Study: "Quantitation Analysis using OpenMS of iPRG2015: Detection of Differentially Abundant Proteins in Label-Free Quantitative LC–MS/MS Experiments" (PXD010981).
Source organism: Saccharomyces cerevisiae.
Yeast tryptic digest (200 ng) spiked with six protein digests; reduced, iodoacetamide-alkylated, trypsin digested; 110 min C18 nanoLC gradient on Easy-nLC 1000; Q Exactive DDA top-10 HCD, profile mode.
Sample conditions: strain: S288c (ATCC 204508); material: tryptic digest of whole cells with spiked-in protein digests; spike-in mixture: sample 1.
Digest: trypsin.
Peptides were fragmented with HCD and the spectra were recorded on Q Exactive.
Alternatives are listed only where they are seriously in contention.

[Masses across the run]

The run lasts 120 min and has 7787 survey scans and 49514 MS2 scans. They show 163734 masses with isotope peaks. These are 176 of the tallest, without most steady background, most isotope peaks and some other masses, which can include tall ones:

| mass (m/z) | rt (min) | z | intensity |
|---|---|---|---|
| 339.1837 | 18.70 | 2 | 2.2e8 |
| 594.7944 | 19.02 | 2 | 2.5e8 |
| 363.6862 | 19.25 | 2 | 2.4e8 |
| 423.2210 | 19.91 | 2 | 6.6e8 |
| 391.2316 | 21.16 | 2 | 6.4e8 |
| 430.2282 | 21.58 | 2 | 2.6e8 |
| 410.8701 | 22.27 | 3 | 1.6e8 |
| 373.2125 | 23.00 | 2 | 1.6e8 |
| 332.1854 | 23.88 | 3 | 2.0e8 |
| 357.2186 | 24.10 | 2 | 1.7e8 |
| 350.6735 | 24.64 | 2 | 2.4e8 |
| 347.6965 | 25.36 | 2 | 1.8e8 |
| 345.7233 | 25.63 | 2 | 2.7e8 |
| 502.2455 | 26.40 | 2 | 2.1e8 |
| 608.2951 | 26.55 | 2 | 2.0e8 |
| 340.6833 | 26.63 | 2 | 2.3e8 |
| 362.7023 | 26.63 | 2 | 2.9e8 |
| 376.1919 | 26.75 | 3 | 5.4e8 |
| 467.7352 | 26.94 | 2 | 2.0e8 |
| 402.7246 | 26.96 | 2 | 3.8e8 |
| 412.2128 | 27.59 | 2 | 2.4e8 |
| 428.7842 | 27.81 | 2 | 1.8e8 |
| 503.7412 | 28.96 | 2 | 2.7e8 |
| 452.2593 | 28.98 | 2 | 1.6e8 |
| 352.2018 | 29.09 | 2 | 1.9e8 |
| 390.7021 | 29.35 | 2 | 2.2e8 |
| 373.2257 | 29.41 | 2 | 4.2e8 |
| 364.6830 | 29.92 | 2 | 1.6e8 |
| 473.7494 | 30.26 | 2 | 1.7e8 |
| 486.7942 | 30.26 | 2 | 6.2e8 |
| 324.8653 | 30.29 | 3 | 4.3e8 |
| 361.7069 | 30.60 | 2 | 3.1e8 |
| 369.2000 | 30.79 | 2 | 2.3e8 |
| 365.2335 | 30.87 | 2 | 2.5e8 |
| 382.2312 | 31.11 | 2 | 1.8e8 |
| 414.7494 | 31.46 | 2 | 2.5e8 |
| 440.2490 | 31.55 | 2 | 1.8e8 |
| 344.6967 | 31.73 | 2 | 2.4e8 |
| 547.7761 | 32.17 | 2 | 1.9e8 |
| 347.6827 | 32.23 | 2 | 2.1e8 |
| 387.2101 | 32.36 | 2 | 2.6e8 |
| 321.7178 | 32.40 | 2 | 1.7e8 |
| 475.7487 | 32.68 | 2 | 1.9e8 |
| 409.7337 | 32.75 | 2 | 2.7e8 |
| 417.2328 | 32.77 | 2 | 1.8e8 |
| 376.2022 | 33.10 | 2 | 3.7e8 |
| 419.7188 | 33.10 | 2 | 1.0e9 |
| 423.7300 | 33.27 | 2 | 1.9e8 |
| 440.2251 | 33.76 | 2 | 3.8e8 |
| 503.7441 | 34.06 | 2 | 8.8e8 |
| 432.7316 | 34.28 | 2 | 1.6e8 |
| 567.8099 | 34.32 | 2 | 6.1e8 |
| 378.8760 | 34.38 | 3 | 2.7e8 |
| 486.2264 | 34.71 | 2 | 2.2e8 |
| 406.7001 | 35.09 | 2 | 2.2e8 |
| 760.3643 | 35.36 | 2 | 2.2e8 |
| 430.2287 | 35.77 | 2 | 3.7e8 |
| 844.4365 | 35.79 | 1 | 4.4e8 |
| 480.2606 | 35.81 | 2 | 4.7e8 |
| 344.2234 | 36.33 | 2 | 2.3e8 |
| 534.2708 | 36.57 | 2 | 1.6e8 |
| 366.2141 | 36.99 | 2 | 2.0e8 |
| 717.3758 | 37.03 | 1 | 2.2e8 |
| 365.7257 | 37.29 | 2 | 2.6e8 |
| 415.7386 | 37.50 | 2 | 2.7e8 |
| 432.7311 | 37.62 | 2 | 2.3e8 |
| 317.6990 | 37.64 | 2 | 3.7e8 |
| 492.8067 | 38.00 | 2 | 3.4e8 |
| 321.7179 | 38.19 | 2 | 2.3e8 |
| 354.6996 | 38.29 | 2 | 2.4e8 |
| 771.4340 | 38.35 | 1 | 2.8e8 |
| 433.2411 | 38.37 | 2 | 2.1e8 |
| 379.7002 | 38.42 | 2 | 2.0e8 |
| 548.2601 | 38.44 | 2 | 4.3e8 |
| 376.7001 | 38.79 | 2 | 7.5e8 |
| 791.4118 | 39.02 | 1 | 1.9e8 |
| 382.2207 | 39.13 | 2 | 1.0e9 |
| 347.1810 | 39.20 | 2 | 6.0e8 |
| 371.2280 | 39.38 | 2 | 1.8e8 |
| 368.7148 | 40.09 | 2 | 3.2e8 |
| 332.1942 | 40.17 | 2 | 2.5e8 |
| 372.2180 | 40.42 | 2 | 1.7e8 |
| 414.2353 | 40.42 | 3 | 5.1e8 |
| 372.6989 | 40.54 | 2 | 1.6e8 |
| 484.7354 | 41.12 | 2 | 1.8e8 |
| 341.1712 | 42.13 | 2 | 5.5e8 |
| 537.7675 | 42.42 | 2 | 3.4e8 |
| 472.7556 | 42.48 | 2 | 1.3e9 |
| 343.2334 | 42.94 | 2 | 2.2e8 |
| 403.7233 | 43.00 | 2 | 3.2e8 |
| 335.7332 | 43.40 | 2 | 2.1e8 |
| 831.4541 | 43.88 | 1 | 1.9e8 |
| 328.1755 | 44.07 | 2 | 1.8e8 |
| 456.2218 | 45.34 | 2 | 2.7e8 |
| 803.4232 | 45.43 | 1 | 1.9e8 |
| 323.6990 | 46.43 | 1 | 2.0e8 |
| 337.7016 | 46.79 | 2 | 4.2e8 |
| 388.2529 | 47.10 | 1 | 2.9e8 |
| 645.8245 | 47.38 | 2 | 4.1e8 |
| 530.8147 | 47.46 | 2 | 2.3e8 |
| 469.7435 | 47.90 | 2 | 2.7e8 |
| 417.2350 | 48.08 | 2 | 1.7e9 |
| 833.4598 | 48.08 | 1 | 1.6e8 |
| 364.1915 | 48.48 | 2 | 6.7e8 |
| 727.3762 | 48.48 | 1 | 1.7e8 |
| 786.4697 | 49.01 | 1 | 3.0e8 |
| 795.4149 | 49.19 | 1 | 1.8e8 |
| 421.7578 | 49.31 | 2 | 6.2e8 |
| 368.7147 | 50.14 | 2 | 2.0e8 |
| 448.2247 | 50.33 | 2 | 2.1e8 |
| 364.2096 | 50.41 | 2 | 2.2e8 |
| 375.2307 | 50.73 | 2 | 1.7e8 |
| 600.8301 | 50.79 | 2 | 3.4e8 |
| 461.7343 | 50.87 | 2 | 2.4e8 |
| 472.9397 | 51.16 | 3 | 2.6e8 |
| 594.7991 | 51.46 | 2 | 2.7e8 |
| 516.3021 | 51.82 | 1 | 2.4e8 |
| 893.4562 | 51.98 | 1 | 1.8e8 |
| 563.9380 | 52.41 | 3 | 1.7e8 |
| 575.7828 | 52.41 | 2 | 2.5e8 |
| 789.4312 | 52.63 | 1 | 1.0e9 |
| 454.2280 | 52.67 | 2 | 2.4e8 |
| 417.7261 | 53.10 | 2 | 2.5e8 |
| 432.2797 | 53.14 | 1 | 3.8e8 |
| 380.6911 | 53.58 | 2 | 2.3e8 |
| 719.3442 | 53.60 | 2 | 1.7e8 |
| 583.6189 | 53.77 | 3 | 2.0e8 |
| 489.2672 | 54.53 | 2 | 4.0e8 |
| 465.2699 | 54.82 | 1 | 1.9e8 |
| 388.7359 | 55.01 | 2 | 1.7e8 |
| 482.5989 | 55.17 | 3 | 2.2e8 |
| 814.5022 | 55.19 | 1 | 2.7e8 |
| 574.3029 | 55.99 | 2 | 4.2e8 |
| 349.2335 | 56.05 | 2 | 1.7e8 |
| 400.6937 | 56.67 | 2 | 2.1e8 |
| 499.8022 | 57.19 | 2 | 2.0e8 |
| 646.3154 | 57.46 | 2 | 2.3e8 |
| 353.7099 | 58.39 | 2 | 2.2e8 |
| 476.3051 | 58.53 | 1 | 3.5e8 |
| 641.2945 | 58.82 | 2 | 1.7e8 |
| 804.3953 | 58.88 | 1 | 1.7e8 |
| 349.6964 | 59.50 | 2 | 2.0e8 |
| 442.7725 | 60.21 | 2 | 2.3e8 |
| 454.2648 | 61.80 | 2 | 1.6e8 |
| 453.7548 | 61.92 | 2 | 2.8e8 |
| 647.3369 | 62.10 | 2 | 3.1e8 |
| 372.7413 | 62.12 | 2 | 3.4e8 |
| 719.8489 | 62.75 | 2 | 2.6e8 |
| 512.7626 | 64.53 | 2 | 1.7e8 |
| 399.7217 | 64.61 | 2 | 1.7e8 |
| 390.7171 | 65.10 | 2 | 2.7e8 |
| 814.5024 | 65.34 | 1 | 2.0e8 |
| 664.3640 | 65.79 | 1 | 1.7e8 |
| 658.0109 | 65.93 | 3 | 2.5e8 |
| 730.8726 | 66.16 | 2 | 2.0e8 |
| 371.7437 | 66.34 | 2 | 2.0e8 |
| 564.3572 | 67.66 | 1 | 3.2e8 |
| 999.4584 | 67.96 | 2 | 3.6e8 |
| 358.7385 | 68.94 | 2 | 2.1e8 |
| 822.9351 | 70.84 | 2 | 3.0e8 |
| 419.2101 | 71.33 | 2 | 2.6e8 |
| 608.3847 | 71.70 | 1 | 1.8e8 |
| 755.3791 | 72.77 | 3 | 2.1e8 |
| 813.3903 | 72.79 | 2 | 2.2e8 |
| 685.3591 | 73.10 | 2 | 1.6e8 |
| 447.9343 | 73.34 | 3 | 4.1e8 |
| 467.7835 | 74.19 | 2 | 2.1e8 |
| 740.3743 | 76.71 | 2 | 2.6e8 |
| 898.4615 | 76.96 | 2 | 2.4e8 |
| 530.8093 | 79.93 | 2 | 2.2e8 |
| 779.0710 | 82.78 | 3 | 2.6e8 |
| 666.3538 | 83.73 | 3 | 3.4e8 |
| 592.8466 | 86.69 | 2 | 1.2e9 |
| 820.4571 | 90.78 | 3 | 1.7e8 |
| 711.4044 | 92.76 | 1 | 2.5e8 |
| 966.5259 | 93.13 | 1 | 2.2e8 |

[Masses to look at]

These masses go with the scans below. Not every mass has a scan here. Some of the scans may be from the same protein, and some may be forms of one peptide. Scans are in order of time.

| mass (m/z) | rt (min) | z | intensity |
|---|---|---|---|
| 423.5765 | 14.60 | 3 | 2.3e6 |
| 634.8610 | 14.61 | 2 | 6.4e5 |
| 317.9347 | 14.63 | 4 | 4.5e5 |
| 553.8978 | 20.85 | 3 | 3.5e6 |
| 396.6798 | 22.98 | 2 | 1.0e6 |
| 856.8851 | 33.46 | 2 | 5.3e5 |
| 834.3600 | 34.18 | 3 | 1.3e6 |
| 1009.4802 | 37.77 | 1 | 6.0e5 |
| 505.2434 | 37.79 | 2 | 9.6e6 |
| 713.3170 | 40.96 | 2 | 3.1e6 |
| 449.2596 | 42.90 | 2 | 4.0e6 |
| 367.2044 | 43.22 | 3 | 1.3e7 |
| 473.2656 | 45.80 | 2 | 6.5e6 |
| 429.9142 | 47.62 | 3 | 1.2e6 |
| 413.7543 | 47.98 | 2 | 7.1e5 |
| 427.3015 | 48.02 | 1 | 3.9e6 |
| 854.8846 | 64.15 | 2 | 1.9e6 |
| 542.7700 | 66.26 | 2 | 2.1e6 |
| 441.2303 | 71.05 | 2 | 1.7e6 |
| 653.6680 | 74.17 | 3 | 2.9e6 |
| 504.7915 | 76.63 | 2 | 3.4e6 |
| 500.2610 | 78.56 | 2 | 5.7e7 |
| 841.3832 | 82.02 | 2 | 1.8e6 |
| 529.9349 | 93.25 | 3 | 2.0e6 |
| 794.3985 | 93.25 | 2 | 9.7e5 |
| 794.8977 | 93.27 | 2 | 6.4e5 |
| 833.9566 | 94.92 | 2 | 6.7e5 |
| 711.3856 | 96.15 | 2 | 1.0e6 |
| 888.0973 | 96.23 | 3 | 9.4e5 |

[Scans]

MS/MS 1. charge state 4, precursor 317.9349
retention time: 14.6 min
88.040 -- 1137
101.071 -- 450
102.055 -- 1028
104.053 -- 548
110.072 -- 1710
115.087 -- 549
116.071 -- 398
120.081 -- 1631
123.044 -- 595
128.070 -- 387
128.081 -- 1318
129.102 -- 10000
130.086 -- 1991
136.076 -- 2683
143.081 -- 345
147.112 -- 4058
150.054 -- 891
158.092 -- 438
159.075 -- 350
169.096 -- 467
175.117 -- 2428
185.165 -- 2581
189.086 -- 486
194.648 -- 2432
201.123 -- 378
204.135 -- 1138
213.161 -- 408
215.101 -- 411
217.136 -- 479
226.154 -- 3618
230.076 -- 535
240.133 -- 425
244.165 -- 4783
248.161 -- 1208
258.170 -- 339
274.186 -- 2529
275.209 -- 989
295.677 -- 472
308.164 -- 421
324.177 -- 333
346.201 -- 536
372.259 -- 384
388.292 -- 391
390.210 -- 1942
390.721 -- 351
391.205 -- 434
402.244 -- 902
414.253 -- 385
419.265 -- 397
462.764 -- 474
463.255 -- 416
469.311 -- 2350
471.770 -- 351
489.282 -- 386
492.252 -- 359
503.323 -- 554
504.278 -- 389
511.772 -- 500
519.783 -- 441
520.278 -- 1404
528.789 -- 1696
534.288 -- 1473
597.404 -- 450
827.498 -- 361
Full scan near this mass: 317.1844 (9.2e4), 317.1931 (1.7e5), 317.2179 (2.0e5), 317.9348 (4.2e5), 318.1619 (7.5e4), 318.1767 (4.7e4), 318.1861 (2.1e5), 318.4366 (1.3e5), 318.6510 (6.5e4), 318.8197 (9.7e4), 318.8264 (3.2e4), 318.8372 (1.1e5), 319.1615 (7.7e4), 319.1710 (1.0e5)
ID: IVNDTEKPKPK, confident
Source protein: Heat shock protein 42 (HSP42, Q12329)
Assigned peaks: 88.040: immonium D; 102.055: immonium E; 129.102: y(1)-H2O; 130.086: y(1)-NH3; 147.112: y(1); 185.165: a(2); 213.161: b(2); 226.154: y(2)-H2O; 244.165: y(2); 372.259: y(3); 414.253: y(7)²⁺; 462.764: y(8)-H2O²⁺; 463.255: y(8)-NH3²⁺; 469.311: y(4); 471.770: y(8)²⁺; 504.278: b(9)-H2O²⁺; 519.783: y(9)-H2O²⁺; 520.278: y(9)-NH3²⁺; 528.789: y(9)²⁺; 597.404: y(5); 827.498: y(7)

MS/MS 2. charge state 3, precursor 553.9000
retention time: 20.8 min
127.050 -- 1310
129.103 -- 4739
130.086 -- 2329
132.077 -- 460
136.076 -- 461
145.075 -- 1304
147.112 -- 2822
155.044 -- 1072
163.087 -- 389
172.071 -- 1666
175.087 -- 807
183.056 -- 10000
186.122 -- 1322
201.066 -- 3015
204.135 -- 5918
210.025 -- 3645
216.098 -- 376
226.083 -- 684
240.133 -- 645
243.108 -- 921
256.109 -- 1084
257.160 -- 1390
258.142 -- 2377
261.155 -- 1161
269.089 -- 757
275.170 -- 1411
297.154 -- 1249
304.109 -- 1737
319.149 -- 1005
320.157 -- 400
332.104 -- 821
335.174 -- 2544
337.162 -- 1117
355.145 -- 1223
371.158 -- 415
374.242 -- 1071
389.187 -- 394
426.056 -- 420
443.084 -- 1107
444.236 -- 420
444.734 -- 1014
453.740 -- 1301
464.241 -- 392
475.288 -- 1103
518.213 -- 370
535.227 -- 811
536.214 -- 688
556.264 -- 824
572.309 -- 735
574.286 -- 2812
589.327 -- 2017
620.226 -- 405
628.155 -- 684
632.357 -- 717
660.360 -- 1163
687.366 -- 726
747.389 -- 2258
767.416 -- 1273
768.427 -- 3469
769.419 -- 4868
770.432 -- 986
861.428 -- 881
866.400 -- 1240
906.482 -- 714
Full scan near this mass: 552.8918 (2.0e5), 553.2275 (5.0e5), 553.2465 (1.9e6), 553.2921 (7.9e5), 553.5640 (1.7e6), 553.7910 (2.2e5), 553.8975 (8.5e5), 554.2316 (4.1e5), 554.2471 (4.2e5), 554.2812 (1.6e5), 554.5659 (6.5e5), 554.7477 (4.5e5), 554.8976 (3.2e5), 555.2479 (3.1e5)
ID: no confident match

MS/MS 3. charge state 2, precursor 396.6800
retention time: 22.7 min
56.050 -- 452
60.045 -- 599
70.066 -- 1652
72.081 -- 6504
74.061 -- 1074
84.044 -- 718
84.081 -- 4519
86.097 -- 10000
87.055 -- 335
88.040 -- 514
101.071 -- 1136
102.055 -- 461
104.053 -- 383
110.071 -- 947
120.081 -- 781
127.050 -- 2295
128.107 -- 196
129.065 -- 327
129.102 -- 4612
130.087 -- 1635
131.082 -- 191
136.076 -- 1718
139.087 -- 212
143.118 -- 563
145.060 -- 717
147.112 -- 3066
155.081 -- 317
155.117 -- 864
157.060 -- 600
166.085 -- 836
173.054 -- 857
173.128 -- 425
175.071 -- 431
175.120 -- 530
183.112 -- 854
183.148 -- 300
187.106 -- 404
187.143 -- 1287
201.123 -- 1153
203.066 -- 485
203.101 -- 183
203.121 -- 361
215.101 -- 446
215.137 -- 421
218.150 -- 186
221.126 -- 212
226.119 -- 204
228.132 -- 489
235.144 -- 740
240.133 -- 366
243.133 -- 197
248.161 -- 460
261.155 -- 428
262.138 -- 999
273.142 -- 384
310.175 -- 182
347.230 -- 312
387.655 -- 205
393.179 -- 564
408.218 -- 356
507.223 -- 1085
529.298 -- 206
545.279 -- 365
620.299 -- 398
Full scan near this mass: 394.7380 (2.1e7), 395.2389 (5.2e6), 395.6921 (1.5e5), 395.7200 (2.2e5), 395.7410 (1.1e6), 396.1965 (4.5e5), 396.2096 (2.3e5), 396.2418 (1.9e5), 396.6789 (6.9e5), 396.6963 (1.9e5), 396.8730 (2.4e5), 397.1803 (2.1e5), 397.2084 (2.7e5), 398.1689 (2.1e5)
ID: GDLNMDK, confident
Source protein: Mitochondrial import inner membrane translocase subunit TIM16 (PAM16, P42949)
Assigned peaks: 84.081: immonium K-NH3; 86.097: immonium L/I; 87.055: immonium N; 88.040: immonium D; 104.053: immonium M; 129.102: y(1)-H2O; 130.087: y(1)-NH3; 145.060: a(2); 147.112: y(1); 173.054: b(2); 262.138: y(2); 393.179: y(3); 507.223: y(4); 620.299: y(5)

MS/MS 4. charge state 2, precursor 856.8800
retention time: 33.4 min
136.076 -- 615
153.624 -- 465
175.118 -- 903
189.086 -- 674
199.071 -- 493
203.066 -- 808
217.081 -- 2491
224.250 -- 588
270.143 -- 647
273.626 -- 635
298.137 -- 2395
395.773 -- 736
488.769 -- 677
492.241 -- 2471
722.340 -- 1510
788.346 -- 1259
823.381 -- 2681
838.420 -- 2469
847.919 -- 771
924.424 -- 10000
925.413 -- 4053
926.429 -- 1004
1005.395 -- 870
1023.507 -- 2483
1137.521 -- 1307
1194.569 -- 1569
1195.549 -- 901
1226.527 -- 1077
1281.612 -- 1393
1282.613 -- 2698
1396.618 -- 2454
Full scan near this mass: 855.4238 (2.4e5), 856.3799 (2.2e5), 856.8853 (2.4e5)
ID: DTVDSGNVTTTESTER with an M+1 precursor, confident
Source protein: Transcription elongation factor SPT5 (SPT5, P27692)
Assigned peaks: 175.118: y(1); 189.086: a(2); 199.071: b(2)-H2O; 203.066: internal DS; 217.081: b(2); 298.137: b(3)-H2O; 492.241: y(4); 722.340: y(6); 788.346: b(8); 823.381: y(7); 924.424: y(8); 1023.507: y(9); 1137.521: y(10); 1194.569: y(11); 1281.612: y(12); 1282.613: y(12) isotope; 1396.618: y(13)

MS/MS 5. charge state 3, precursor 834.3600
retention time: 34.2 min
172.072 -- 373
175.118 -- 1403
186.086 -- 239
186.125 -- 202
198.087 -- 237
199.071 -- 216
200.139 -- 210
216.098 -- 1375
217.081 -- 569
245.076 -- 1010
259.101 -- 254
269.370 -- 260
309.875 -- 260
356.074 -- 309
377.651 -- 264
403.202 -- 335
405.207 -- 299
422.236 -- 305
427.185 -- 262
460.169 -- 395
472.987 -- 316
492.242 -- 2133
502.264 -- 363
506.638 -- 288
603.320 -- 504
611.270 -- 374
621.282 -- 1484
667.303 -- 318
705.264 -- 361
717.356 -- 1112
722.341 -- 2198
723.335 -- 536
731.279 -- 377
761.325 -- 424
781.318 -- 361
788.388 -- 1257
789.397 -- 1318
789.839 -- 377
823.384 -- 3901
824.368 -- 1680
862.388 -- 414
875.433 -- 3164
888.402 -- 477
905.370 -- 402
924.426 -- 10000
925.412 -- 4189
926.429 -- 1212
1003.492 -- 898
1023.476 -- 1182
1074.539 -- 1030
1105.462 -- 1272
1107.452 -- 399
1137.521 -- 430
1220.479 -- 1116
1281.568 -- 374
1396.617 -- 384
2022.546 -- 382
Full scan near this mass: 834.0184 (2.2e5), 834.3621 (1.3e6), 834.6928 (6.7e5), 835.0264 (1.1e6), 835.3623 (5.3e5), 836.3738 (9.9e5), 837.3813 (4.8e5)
ID: DENTSDKDTVDSGNVTTTESTER, confident
Source protein: Transcription elongation factor SPT5 (SPT5, P27692)
Assigned peaks: 172.072: internal GN; 175.118: y(1); 198.087: internal NT-H2O; 216.098: internal NT; 217.081: a(2); 245.076: b(2); 259.101: internal SGN; 405.207: y(3); 460.169: b(4); 492.242: y(4); 621.282: y(5); 722.341: y(6); 731.279: b(14)-NH3²⁺; 823.384: y(7); 924.426: y(8); 1023.476: y(9); 1105.462: b(10); 1137.521: y(10); 1220.479: b(11); 1281.568: y(12); 1396.617: y(13)

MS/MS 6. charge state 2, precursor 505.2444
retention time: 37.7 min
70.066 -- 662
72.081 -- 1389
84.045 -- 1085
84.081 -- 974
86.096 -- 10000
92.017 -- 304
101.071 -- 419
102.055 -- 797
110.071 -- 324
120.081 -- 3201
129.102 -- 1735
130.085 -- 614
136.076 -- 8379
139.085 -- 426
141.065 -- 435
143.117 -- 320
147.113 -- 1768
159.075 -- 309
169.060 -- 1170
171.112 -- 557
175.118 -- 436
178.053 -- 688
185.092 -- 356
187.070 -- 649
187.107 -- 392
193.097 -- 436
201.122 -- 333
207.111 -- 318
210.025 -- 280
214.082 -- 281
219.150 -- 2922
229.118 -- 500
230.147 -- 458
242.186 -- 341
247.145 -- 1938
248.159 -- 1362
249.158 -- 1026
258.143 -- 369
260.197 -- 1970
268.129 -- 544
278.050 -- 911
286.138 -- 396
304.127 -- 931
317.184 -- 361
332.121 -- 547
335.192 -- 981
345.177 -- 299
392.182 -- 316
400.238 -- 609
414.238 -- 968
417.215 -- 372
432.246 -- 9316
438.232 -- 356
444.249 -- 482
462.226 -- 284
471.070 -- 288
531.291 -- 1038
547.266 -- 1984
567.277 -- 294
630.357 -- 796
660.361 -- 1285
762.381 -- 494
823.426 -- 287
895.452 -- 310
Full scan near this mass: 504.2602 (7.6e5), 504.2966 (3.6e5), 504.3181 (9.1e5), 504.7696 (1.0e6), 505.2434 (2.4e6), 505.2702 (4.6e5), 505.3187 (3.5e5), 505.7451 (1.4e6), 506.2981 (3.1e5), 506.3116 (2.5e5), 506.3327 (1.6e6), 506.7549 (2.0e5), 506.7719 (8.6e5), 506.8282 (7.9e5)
ID: EGYLDPSTK, confident
Source protein: Glucose-6-phosphate 1-dehydrogenase (ZWF1, P11412)
Assigned peaks: 70.066: immonium P; 84.045: immonium E-H2O; 84.081: immonium K-NH3; 86.096: immonium L/I; 102.055: a(1); 129.102: y(1)-H2O; 130.085: y(1)-NH3; 136.076: immonium Y; 147.113: y(1); 159.075: a(2); 169.060: b(2)-H2O; 185.092: internal PS; 187.070: b(2); 201.122: internal LD-CO; 229.118: internal LD; 230.147: y(2)-H2O; 248.159: y(2); 268.129: internal PST-H2O; 286.138: internal PST; 317.184: y(3)-H2O; 332.121: b(3)-H2O; 335.192: y(3); 392.182: internal YLD; 414.238: y(4)-H2O; 432.246: y(4); 547.266: y(5); 660.361: y(6); 823.426: y(7)
Likely co-fragmented peptide: IGSAIEYQK/2 at m/z 504.77, with 171.112: b(2); 258.143: b(3); 438.232: y(3); 567.277: y(4); 895.452: y(8)

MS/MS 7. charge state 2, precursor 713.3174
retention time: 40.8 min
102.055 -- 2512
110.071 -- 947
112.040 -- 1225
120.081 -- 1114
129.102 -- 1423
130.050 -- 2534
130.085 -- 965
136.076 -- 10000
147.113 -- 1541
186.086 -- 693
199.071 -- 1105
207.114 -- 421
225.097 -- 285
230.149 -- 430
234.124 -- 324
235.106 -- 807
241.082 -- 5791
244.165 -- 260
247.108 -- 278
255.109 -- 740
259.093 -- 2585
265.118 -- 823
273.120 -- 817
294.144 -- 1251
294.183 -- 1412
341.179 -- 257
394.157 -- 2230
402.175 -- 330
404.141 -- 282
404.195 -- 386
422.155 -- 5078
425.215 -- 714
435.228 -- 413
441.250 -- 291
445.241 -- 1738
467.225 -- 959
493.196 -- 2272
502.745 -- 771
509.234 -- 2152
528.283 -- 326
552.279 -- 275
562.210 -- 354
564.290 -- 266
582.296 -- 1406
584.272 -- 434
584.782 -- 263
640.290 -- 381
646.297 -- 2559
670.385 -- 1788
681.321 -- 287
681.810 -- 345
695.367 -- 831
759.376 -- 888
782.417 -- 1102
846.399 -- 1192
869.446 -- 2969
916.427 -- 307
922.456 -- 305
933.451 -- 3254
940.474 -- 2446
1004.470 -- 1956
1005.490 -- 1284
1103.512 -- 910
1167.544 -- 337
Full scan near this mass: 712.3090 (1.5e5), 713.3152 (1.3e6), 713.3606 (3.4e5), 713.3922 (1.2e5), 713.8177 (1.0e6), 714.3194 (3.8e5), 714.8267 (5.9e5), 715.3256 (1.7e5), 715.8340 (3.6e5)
ID: [+42.0106]-SEYASSIHSQM[+15.9949]K, confident
Source protein: Protein YOP1 (YOP1, Q12402)
Assigned peaks: 102.055: a(1); 110.071: immonium H; 129.102: y(1)-H2O; 130.050: b(1); 130.085: y(1)-NH3; 136.076: immonium Y; 147.113: y(1); 207.114: internal YA-CO; 225.097: internal HS; 230.149: y(2)-CH4SO; 235.106: internal YA; 241.082: b(2)-H2O; 259.093: b(2); 294.144: y(2); 394.157: a(3); 404.141: b(3)-H2O; 404.195: y(3)-H2O; 422.155: b(3); 425.215: internal SSIH; 435.228: y(8)-CH4SO²⁺; 445.241: y(4)-CH4SO; 467.225: y(8)²⁺; 493.196: b(4); 502.745: y(9)²⁺; 509.234: y(4); 552.279: y(10)-CH4SO²⁺; 562.210: b(5)-H2O; 582.296: y(5)-CH4SO; 584.272: y(10)²⁺; 640.290: y(11)-NH3²⁺; 646.297: y(5); 681.321: prec-CH4SO²⁺; 759.376: y(6); 782.417: y(7)-CH4SO; 846.399: y(7); 869.446: y(8)-CH4SO; 916.427: y(8)-NH3; 933.451: y(8); 1004.470: y(9); 1167.544: y(10)

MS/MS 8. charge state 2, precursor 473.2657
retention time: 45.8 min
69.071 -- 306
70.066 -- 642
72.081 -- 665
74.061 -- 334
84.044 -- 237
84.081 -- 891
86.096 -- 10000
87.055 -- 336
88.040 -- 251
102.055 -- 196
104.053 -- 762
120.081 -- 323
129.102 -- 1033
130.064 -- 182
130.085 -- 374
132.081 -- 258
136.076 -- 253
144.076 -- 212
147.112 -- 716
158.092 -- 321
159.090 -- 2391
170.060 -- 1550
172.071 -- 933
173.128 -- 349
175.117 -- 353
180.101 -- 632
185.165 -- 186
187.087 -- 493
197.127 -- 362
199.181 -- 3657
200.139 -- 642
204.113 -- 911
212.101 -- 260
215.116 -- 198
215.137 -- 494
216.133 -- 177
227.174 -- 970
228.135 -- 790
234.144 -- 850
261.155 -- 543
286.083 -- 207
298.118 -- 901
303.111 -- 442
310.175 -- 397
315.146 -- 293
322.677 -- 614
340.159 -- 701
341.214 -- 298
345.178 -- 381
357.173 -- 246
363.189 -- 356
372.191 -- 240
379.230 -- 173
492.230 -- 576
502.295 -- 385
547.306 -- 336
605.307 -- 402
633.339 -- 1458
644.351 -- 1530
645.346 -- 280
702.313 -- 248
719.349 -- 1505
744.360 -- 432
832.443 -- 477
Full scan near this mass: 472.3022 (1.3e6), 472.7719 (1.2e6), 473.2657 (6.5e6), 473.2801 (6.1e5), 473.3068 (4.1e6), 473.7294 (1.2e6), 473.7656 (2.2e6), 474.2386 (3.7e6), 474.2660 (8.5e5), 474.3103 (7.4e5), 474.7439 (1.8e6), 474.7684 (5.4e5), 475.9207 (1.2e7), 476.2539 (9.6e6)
ID: ILNIEESK, confident
Source protein: Mitochondrial import inner membrane translocase subunit TIM16 (PAM16, P42949)
Assigned peaks: 84.044: immonium E-H2O; 84.081: immonium K-NH3; 86.096: immonium L/I; 87.055: immonium N; 102.055: immonium E; 129.102: y(1)-H2O; 130.085: y(1)-NH3; 147.112: y(1); 199.181: a(2); 200.139: internal LN-CO; 216.133: y(2)-H2O; 227.174: b(2); 228.135: internal LN; 234.144: y(2); 341.214: b(3); 345.178: y(3)-H2O; 357.173: internal NIE; 363.189: y(3); 492.230: y(4); 605.307: y(5); 719.349: y(6); 832.443: y(7)

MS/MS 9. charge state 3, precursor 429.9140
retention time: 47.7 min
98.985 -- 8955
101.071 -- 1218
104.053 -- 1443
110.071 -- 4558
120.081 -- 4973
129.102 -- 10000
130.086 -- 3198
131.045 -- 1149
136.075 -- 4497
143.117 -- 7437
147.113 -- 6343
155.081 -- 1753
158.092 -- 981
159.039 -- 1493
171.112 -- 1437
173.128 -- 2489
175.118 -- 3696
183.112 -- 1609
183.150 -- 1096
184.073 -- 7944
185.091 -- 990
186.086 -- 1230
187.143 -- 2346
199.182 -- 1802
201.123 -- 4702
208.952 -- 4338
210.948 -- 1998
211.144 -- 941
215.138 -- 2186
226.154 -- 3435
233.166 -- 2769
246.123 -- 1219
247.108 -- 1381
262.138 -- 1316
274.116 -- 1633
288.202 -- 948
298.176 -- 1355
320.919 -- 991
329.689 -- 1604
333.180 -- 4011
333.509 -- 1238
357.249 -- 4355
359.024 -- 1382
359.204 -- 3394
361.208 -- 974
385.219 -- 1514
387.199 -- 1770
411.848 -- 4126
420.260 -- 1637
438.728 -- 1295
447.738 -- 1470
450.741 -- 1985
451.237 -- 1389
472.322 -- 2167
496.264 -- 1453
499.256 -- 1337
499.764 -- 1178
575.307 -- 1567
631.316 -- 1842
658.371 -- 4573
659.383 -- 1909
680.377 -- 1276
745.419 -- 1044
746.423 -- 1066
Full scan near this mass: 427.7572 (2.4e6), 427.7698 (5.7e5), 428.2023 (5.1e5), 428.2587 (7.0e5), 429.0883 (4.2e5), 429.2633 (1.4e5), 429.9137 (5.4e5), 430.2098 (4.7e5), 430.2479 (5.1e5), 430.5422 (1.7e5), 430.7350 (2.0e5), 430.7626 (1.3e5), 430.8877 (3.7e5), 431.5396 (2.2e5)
ID: QYLPKPTVVDK, likely
Source protein: AP-3 complex subunit beta (APL6, P46682), if the peptide is right
Assigned peaks: 101.071: a(1); 129.102: y(1)-H2O; 130.086: y(1)-NH3; 136.075: immonium Y; 147.113: y(1); 262.138: y(2); 274.116: b(2)-H2O; 329.689: y(6)²⁺; 361.208: y(3); 385.219: y(7)-NH3²⁺; 387.199: b(3)-H2O; 658.371: y(6)

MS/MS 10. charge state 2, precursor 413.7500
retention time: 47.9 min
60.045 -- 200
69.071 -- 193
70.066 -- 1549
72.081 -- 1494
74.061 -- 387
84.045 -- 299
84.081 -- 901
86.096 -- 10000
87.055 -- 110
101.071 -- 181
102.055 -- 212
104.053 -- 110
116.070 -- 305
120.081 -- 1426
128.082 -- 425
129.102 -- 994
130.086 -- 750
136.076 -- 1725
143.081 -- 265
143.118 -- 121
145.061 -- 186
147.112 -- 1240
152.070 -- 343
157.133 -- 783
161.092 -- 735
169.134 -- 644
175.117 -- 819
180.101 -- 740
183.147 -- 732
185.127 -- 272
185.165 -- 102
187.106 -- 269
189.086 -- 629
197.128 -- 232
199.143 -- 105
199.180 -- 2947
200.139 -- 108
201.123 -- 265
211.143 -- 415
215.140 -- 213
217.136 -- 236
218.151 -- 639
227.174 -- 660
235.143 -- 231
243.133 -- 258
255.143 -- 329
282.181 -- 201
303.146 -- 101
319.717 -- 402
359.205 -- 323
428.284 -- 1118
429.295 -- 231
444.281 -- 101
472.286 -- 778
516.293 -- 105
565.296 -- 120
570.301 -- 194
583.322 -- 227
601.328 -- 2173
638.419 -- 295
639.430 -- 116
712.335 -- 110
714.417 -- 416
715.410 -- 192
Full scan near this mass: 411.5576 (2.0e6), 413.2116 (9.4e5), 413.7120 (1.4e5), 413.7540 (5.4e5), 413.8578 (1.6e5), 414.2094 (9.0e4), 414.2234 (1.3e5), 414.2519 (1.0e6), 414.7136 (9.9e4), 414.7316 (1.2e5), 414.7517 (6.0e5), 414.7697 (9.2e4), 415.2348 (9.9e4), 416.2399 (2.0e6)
ID: unknown

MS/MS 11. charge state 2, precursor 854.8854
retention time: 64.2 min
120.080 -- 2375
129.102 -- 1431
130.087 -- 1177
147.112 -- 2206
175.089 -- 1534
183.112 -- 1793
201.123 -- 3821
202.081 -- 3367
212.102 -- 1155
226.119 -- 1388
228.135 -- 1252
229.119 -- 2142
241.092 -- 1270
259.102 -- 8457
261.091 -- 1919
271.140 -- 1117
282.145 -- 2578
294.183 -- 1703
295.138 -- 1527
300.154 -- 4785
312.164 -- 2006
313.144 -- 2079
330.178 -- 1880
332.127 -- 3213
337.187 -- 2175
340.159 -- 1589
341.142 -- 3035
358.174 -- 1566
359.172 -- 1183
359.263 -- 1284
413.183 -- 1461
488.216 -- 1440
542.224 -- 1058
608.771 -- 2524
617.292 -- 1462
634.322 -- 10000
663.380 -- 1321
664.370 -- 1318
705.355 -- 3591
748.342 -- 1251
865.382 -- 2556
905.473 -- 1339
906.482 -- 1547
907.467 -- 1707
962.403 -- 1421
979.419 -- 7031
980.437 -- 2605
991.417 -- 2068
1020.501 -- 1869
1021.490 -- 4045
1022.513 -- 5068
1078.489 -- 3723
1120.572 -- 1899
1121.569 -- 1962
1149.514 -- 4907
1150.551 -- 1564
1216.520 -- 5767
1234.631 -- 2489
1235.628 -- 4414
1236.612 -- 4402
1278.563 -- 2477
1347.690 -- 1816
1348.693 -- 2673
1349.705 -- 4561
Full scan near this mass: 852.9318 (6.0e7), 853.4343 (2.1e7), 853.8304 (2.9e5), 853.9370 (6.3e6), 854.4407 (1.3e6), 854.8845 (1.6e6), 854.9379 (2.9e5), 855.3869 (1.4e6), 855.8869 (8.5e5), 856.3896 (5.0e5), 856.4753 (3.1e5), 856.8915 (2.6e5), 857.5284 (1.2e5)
ID: EVAMEAVNC[+57.0215]APNEFK, confident
Source protein: Protein BCH1 (BCH1, Q05029)
Assigned peaks: 120.080: immonium F; 129.102: y(1)-H2O; 130.087: y(1)-NH3; 147.112: y(1); 201.123: a(2); 229.119: b(2); 282.145: b(3)-H2O; 294.183: y(2); 300.154: b(3); 332.127: internal AME; 341.142: internal PNE; 413.183: b(4)-H2O; 488.216: internal PNEF; 542.224: b(5)-H2O; 617.292: y(5)-NH3; 634.322: y(5); 705.355: y(6); 865.382: y(7); 962.403: y(8)-NH3; 979.419: y(8); 1078.489: y(9); 1149.514: y(10); 1278.563: y(11)

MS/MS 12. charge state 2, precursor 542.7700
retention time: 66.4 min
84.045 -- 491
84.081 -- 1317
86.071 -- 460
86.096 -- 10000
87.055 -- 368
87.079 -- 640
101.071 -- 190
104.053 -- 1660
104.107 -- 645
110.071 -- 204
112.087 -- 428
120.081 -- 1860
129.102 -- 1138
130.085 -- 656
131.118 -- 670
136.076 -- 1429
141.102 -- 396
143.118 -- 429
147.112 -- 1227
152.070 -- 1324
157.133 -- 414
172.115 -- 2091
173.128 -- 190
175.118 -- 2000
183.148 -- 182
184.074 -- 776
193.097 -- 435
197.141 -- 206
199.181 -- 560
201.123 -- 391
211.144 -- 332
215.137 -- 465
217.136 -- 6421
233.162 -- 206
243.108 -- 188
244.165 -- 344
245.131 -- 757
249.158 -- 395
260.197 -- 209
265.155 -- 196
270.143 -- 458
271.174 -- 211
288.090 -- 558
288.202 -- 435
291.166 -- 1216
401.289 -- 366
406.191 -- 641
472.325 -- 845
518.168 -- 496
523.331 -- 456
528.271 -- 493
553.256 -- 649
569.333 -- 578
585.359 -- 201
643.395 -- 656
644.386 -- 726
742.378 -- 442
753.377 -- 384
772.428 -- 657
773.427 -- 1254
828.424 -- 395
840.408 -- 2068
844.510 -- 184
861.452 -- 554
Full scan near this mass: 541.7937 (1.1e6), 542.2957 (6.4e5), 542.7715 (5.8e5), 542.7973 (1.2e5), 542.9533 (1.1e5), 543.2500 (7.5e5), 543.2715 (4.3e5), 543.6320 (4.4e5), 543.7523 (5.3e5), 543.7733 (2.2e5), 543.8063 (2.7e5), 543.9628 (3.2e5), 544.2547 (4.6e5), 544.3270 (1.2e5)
ID: MISSLFDSGK, confident
Source protein: AP-3 complex subunit beta (APL6, P46682)
Assigned peaks: 84.081: immonium K-NH3; 86.096: immonium L/I; 104.053: immonium M; 120.081: immonium F; 129.102: y(1)-H2O; 130.085: y(1)-NH3; 147.112: y(1); 173.128: internal IS-CO; 201.123: internal IS; 217.136: a(2); 245.131: b(2); 291.166: y(3); 406.191: y(4); 553.256: y(5); 753.377: y(7); 840.408: y(8)

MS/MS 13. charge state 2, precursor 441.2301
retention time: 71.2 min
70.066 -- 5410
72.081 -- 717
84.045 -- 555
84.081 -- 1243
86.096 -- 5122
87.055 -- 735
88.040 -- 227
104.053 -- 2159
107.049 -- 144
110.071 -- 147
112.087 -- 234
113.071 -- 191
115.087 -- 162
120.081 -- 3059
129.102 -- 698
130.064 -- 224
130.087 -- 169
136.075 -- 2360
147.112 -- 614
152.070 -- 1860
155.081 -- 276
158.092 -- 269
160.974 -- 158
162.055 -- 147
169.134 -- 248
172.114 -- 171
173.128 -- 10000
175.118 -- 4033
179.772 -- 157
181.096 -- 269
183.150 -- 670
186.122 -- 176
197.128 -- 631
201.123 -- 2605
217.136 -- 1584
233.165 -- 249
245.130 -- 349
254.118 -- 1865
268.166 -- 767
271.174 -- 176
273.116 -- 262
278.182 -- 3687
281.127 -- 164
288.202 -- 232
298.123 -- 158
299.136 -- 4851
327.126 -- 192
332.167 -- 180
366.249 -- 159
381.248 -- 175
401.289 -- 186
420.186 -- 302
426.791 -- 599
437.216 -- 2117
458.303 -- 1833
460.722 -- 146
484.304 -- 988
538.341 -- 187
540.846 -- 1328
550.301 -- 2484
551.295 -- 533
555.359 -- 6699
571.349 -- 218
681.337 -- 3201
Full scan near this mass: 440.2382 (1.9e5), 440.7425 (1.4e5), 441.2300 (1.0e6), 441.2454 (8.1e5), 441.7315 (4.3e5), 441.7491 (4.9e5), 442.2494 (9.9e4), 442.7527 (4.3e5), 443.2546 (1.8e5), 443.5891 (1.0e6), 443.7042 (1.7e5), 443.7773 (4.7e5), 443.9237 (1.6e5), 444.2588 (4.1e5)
ID: SLMIFDR, likely
Source protein: IML2-like protein YKR018C (YKR018C, P36114) (or a close relative), if the peptide is right
Assigned peaks: 86.096: immonium L/I; 88.040: immonium D; 104.053: immonium M; 112.087: immonium R-NH3; 120.081: immonium F; 158.092: y(1)-NH3; 173.128: a(2); 175.118: y(1); 201.123: b(2); 217.136: internal LM-CO; 245.130: internal LM; 273.116: y(2)-NH3; 332.167: b(3); 420.186: y(3)-NH3; 437.216: y(3); 550.301: y(4); 681.337: y(5)

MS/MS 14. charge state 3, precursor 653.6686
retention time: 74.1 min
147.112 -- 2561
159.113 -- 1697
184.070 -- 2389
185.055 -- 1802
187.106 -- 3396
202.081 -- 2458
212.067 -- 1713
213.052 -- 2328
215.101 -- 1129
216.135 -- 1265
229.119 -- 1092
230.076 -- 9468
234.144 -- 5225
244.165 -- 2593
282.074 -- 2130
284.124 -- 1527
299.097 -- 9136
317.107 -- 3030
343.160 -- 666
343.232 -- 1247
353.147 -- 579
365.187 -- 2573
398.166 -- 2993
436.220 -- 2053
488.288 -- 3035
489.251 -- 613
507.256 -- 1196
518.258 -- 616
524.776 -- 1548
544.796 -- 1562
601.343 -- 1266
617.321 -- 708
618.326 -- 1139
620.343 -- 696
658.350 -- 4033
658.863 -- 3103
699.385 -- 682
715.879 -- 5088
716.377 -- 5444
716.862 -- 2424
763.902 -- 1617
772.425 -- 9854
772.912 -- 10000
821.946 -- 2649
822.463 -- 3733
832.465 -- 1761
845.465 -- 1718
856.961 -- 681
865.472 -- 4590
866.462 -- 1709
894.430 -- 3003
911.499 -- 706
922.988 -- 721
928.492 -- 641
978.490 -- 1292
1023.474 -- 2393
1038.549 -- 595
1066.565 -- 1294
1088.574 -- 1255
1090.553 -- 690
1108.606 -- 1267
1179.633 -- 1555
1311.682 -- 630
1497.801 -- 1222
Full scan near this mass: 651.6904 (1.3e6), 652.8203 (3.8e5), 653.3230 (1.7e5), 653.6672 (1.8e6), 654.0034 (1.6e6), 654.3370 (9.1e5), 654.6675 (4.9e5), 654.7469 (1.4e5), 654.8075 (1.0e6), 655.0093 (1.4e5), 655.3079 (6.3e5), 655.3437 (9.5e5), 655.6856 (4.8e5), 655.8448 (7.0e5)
ID: NDSVLDNLSRPQLAAMSK, confident
Source protein: Mitochondrial distribution and morphology protein 38 (MDM38, Q08179)
Assigned peaks: 147.112: y(1); 159.113: internal SV-CO; 187.106: internal SV; 202.081: a(2); 212.067: b(2)-H2O; 213.052: b(2)-NH3; 216.135: y(2)-H2O; 229.119: internal LD; 230.076: b(2); 234.144: y(2); 299.097: b(3)-H2O; 317.107: b(3); 343.160: internal LDN; 365.187: y(3); 398.166: b(4)-H2O; 436.220: y(4); 489.251: y(5)-H2O; 507.256: y(5); 544.796: y(10)²⁺; 601.343: y(11)²⁺; 620.343: y(6); 658.350: y(12)²⁺; 715.879: y(13)²⁺; 716.377: y(13)²⁺ isotope; 763.902: y(14)-NH3²⁺; 772.425: y(14)²⁺; 821.946: y(15)²⁺; 845.465: y(8); 856.961: y(16)-NH3²⁺; 865.472: y(16)²⁺; 922.988: y(17)²⁺; 1088.574: y(10)

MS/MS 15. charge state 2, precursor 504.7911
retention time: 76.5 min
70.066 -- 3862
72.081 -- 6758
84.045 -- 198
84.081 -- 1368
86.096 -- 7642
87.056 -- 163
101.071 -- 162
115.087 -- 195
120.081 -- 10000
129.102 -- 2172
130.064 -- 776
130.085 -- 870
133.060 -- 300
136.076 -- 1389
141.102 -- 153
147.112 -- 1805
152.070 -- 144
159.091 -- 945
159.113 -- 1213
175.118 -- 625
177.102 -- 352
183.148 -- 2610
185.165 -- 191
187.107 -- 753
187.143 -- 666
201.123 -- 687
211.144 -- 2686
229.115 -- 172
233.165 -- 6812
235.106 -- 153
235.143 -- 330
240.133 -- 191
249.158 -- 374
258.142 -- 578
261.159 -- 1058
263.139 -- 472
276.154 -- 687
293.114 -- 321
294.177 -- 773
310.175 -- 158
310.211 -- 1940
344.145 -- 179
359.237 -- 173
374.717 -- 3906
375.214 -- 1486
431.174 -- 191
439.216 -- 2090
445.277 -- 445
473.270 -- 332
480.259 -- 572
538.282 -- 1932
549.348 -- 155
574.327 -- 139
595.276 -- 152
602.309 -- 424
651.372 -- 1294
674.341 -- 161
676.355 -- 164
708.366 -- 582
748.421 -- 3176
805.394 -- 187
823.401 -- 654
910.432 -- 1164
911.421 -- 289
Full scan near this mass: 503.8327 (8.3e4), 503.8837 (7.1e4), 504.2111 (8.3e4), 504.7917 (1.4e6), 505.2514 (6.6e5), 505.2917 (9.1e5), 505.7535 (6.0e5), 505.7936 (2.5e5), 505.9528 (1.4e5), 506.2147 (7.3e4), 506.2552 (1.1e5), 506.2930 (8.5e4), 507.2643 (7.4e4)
ID: LFPLVYEK, confident
Source protein: Protein BCH1 (BCH1, Q05029)
Assigned peaks: 70.066: immonium P; 72.081: immonium V; 84.045: immonium E-H2O; 84.081: immonium K-NH3; 86.096: immonium L/I; 120.081: immonium F; 129.102: y(1)-H2O; 130.085: y(1)-NH3; 136.076: immonium Y; 147.112: y(1); 183.148: internal PL-CO; 211.144: internal PL; 233.165: a(2); 235.143: internal VY-CO; 258.142: y(2)-H2O; 261.159: b(2); 263.139: internal VY; 276.154: y(2); 293.114: internal YE; 310.211: internal PLV; 374.717: y(6)²⁺; 439.216: y(3); 538.282: y(4); 651.372: y(5); 748.421: y(6)
Likely co-fragmented peptide: VSDLDWFK/2 at m/z 505.25, with 187.107: b(2); 294.177: y(2); 480.259: y(3); 708.366: y(5); 823.401: y(6); 910.432: y(7)

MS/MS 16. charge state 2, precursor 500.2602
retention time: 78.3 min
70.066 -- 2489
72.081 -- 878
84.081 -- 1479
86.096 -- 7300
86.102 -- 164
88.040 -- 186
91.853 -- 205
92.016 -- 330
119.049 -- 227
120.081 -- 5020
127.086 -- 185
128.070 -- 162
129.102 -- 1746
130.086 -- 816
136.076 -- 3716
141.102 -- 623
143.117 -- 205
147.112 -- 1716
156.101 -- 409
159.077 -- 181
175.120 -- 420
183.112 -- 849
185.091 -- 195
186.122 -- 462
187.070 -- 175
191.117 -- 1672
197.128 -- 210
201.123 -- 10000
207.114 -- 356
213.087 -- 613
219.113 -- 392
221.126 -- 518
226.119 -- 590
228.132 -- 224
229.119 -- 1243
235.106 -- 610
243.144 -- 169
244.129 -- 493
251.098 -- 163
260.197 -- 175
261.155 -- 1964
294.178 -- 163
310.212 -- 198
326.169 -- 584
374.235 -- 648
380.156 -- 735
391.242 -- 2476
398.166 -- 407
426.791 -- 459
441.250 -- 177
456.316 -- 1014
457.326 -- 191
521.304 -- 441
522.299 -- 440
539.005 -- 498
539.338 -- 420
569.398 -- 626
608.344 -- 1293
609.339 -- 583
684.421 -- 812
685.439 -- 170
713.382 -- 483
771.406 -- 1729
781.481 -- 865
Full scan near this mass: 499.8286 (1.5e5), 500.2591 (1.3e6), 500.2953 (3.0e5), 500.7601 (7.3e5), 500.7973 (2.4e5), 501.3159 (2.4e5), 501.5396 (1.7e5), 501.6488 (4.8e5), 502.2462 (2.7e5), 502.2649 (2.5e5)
ID: DLYSFLNK, confident
Source protein: RHO GTPase-activating protein RGD1 (RGD1, P38339)
Assigned peaks: 84.081: immonium K-NH3; 86.096: immonium L/I; 88.040: a(1); 120.081: immonium F; 129.102: y(1)-H2O; 130.086: y(1)-NH3; 136.076: immonium Y; 147.112: y(1); 201.123: a(2); 207.114: internal SF-CO; 228.132: internal LN; 229.119: b(2); 235.106: internal SF; 243.144: y(2)-H2O; 244.129: y(2)-NH3; 261.155: y(2); 374.235: y(3); 521.304: y(4); 608.344: y(5); 771.406: y(6)

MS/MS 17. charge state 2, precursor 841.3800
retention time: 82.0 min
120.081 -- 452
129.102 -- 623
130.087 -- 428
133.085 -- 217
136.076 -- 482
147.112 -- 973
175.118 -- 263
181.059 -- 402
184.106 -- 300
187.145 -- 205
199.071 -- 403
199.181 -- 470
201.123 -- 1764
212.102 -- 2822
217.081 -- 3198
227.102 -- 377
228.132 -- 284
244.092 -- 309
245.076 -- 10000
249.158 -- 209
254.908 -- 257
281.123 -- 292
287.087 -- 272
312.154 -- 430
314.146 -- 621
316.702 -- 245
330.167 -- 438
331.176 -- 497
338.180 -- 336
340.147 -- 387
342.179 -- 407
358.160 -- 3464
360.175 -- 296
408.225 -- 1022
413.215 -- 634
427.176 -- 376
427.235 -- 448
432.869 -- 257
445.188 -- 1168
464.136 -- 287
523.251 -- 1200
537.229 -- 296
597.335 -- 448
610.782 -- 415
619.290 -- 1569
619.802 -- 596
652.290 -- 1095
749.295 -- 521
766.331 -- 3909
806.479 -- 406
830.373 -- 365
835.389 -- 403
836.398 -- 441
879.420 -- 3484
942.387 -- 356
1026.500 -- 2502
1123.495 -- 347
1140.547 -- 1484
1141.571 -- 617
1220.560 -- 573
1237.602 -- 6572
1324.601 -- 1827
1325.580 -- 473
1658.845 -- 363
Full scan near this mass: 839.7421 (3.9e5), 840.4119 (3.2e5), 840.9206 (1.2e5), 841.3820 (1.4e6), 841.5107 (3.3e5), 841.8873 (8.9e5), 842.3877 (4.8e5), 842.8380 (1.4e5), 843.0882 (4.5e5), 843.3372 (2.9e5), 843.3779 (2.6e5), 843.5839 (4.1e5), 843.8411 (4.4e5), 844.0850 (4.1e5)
ID: DELSPNFLNEDNFK, probable
Source protein: Sphingoid long chain base kinase 4 (LCB4, Q12246)
Assigned peaks: 120.081: immonium F; 129.102: y(1)-H2O; 130.087: y(1)-NH3; 147.112: y(1); 184.106: internal PN-CO; 201.123: internal LS; 212.102: internal PN; 217.081: a(2); 228.132: internal LN; 244.092: internal NE; 245.076: b(2); 330.167: a(3); 340.147: b(3)-H2O; 358.160: b(3); 408.225: y(3); 427.176: b(4)-H2O; 445.188: b(4); 523.251: y(4); 610.782: y(10)-NH3²⁺; 619.290: y(10)²⁺; 652.290: y(5); 766.331: y(6); 879.420: y(7); 1026.500: y(8); 1123.495: y(9)-NH3; 1140.547: y(9); 1220.560: y(10)-NH3; 1237.602: y(10); 1324.601: y(11)

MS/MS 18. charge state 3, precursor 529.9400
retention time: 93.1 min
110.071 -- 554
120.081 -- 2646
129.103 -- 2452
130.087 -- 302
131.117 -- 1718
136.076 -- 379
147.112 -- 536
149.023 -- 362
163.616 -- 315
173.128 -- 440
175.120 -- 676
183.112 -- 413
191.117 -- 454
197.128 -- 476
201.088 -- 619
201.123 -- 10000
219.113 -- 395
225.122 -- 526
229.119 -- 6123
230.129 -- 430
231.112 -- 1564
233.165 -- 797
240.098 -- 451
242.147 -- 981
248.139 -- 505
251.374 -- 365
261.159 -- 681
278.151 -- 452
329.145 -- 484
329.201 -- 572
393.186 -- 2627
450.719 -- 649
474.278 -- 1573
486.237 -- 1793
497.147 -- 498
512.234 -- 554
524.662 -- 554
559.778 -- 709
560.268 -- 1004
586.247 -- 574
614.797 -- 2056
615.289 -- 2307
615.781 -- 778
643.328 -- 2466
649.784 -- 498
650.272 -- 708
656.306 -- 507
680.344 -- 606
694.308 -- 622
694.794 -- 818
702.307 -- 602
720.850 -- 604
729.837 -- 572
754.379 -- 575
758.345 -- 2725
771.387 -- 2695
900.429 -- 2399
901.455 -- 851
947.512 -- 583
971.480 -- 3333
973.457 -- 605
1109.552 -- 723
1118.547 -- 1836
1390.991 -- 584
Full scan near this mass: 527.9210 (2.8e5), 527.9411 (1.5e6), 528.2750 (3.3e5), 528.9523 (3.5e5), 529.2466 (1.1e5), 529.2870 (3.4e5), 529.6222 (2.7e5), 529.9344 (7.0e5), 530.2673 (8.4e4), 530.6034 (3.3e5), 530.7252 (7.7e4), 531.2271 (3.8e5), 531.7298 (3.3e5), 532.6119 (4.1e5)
ID: DLLQFAEQIHSMR, probable
Source protein: IML2-like protein YKR018C (YKR018C, P36114) (or a close relative)
Assigned peaks: 110.071: immonium H; 120.081: immonium F; 175.120: y(1); 191.117: internal FA-CO; 201.088: internal AE; 201.123: a(2); 219.113: internal FA; 229.119: b(2); 242.147: internal LQ; 329.145: internal AEQ; 393.186: y(3); 450.719: y(7)²⁺; 486.237: y(8)²⁺; 512.234: y(4)-H2O; 559.778: y(9)²⁺; 614.797: y(10)-H2O²⁺; 615.289: y(10)-NH3²⁺; 643.328: y(5); 680.344: y(11)²⁺; 754.379: y(6)-NH3; 771.387: y(6); 900.429: y(7); 971.480: y(8); 1118.547: y(9)

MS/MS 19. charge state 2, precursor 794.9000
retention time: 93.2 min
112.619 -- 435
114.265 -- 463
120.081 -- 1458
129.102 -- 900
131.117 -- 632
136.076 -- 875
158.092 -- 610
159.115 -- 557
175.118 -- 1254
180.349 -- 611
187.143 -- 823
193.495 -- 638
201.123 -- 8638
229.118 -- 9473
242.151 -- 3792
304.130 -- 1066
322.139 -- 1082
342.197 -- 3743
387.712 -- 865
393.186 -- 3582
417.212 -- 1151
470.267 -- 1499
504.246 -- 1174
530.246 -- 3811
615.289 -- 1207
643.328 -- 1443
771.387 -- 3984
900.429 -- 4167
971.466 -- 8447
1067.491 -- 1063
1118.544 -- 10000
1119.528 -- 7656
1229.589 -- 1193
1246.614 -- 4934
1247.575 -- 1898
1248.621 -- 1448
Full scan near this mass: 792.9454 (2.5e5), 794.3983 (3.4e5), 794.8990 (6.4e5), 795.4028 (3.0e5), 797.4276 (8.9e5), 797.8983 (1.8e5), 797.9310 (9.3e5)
ID: DLLQFAEQIHSMR with an M+1 precursor, probable
Source protein: IML2-like protein YKR018C (YKR018C, P36114) (or a close relative)
Assigned peaks: 120.081: immonium F; 158.092: y(1)-NH3; 175.118: y(1); 201.123: a(2); 229.118: b(2); 342.197: b(3); 393.186: y(3); 470.267: b(4); 530.246: y(4); 615.289: y(10)-NH3²⁺; 643.328: y(5); 771.387: y(6); 900.429: y(7); 971.466: y(8); 1118.544: y(9); 1229.589: y(10)-NH3; 1246.614: y(10)

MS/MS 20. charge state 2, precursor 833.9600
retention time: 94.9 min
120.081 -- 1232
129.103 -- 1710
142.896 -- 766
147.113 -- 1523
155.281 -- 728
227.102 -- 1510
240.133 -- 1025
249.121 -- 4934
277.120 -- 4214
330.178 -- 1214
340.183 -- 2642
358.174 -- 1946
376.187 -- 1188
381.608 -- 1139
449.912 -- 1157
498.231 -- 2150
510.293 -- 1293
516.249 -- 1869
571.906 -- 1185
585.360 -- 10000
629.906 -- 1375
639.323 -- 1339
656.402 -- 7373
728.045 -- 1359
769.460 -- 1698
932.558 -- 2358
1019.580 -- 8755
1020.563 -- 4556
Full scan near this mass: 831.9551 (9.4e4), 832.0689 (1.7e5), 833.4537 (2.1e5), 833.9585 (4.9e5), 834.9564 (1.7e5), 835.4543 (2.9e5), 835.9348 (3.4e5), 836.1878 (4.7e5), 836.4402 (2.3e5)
ID: EFVGTISYIAPEIVK with an M+1 precursor, confident
Source protein: Serine/threonine-protein kinase TDA1 (TDA1, Q03533)
Assigned peaks: 120.081: immonium F; 129.103: y(1)-H2O; 147.113: y(1); 227.102: internal PE; 249.121: a(2); 277.120: b(2); 358.174: b(3)-H2O; 376.187: b(3); 510.293: y(9)²⁺; 516.249: b(5)-H2O; 585.360: y(5); 656.402: y(6); 932.558: y(8); 1019.580: y(9)

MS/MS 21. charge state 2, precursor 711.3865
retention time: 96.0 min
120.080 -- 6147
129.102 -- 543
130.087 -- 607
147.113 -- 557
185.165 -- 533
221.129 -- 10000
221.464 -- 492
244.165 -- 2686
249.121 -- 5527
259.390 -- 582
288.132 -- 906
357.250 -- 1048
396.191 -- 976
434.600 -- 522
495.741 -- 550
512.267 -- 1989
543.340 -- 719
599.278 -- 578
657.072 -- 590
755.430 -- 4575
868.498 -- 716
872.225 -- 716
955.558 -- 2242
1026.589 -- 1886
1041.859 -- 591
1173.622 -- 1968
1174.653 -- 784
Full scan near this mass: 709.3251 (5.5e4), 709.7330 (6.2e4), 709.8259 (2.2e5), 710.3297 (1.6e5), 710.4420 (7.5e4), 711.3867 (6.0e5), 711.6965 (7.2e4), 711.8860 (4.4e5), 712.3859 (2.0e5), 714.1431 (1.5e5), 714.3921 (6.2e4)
ID: TFFASLPDSVLPK, confident
Source protein: RHO GTPase-activating protein RGD1 (RGD1, P38339)
Assigned peaks: 120.080: immonium F; 129.102: y(1)-H2O; 130.087: y(1)-NH3; 147.113: y(1); 221.129: a(2); 244.165: y(2); 249.121: b(2); 357.250: y(3); 396.191: b(3); 543.340: y(5); 755.430: y(7); 868.498: y(8); 955.558: y(9); 1026.589: y(10)

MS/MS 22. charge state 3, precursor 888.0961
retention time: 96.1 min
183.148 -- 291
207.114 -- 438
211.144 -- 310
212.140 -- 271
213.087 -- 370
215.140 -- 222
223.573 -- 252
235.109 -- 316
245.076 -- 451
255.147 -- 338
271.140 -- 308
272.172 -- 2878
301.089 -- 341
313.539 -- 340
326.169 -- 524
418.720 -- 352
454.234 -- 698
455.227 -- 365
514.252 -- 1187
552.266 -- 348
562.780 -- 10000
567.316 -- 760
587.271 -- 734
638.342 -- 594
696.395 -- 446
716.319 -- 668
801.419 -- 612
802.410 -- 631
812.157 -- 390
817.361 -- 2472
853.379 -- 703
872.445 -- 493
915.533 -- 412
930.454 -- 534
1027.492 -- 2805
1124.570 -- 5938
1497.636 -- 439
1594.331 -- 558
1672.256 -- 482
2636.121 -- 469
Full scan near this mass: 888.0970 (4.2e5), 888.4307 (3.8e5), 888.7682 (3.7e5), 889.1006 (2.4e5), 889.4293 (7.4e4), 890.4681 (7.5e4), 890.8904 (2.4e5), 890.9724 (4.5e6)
ID: no peptide assigned

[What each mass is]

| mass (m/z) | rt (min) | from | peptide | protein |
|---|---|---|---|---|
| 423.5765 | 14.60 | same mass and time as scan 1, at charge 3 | IVNDTEKPKPK | HSP42 |
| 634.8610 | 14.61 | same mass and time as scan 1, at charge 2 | IVNDTEKPKPK | HSP42 |
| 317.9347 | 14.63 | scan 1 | IVNDTEKPKPK | HSP42 |
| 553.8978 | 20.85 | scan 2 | unknown | - |
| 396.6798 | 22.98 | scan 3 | GDLNMDK | PAM16 |
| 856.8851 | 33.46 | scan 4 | DTVDSGNVTTTESTER with an M+1 precursor | SPT5 |
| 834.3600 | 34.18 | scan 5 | DENTSDKDTVDSGNVTTTESTER | SPT5 |
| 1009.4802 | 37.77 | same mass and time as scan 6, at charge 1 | EGYLDPSTK | ZWF1 |
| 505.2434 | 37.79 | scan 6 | EGYLDPSTK | ZWF1 |
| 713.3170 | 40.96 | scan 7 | [+42.0106]-SEYASSIHSQM[+15.9949]K | YOP1 |
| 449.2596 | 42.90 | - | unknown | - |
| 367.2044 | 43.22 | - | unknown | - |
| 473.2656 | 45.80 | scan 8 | ILNIEESK | PAM16 |
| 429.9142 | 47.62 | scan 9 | QYLPKPTVVDK (uncertain) | APL6, if the peptide is right |
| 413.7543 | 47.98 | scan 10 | unknown | - |
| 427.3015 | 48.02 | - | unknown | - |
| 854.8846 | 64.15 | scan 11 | EVAMEAVNC[+57.0215]APNEFK | BCH1 |
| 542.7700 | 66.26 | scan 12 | MISSLFDSGK | APL6 |
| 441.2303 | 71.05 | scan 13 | SLMIFDR (uncertain) | YKR018C (or a close relative), if the peptide is right |
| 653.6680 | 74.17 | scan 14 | NDSVLDNLSRPQLAAMSK | MDM38 |
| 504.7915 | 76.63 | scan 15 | LFPLVYEK | BCH1 |
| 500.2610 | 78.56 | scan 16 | DLYSFLNK | RGD1 |
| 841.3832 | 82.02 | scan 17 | DELSPNFLNEDNFK | LCB4 |
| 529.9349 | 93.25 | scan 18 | DLLQFAEQIHSMR | YKR018C (or a close relative) |
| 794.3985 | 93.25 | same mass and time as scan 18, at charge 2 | DLLQFAEQIHSMR | YKR018C (or a close relative) |
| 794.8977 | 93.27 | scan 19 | DLLQFAEQIHSMR with an M+1 precursor | YKR018C (or a close relative) |
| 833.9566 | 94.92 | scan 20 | EFVGTISYIAPEIVK with an M+1 precursor | TDA1 |
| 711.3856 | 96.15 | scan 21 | TFFASLPDSVLPK | RGD1 |
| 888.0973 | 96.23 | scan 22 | unknown | - |

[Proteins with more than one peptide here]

- Scans 3 and 8: 2 peptides of Mitochondrial import inner membrane translocase subunit TIM16 (PAM16, P42949). These scans cover residues 61-75 of its 149 residues.
- Scans 4 and 5: 2 peptides of Transcription elongation factor SPT5 (SPT5, P27692). These scans cover residues 32-54 of its 1063 residues.
- Scans 11 and 15: 2 peptides of Protein BCH1 (BCH1, Q05029). These scans cover residues 244-251 and 371-385 of its 724 residues.
- Scans 16 and 21: 2 peptides of RHO GTPase-activating protein RGD1 (RGD1, P38339). These scans cover residues 295-302 and 553-565 of its 666 residues.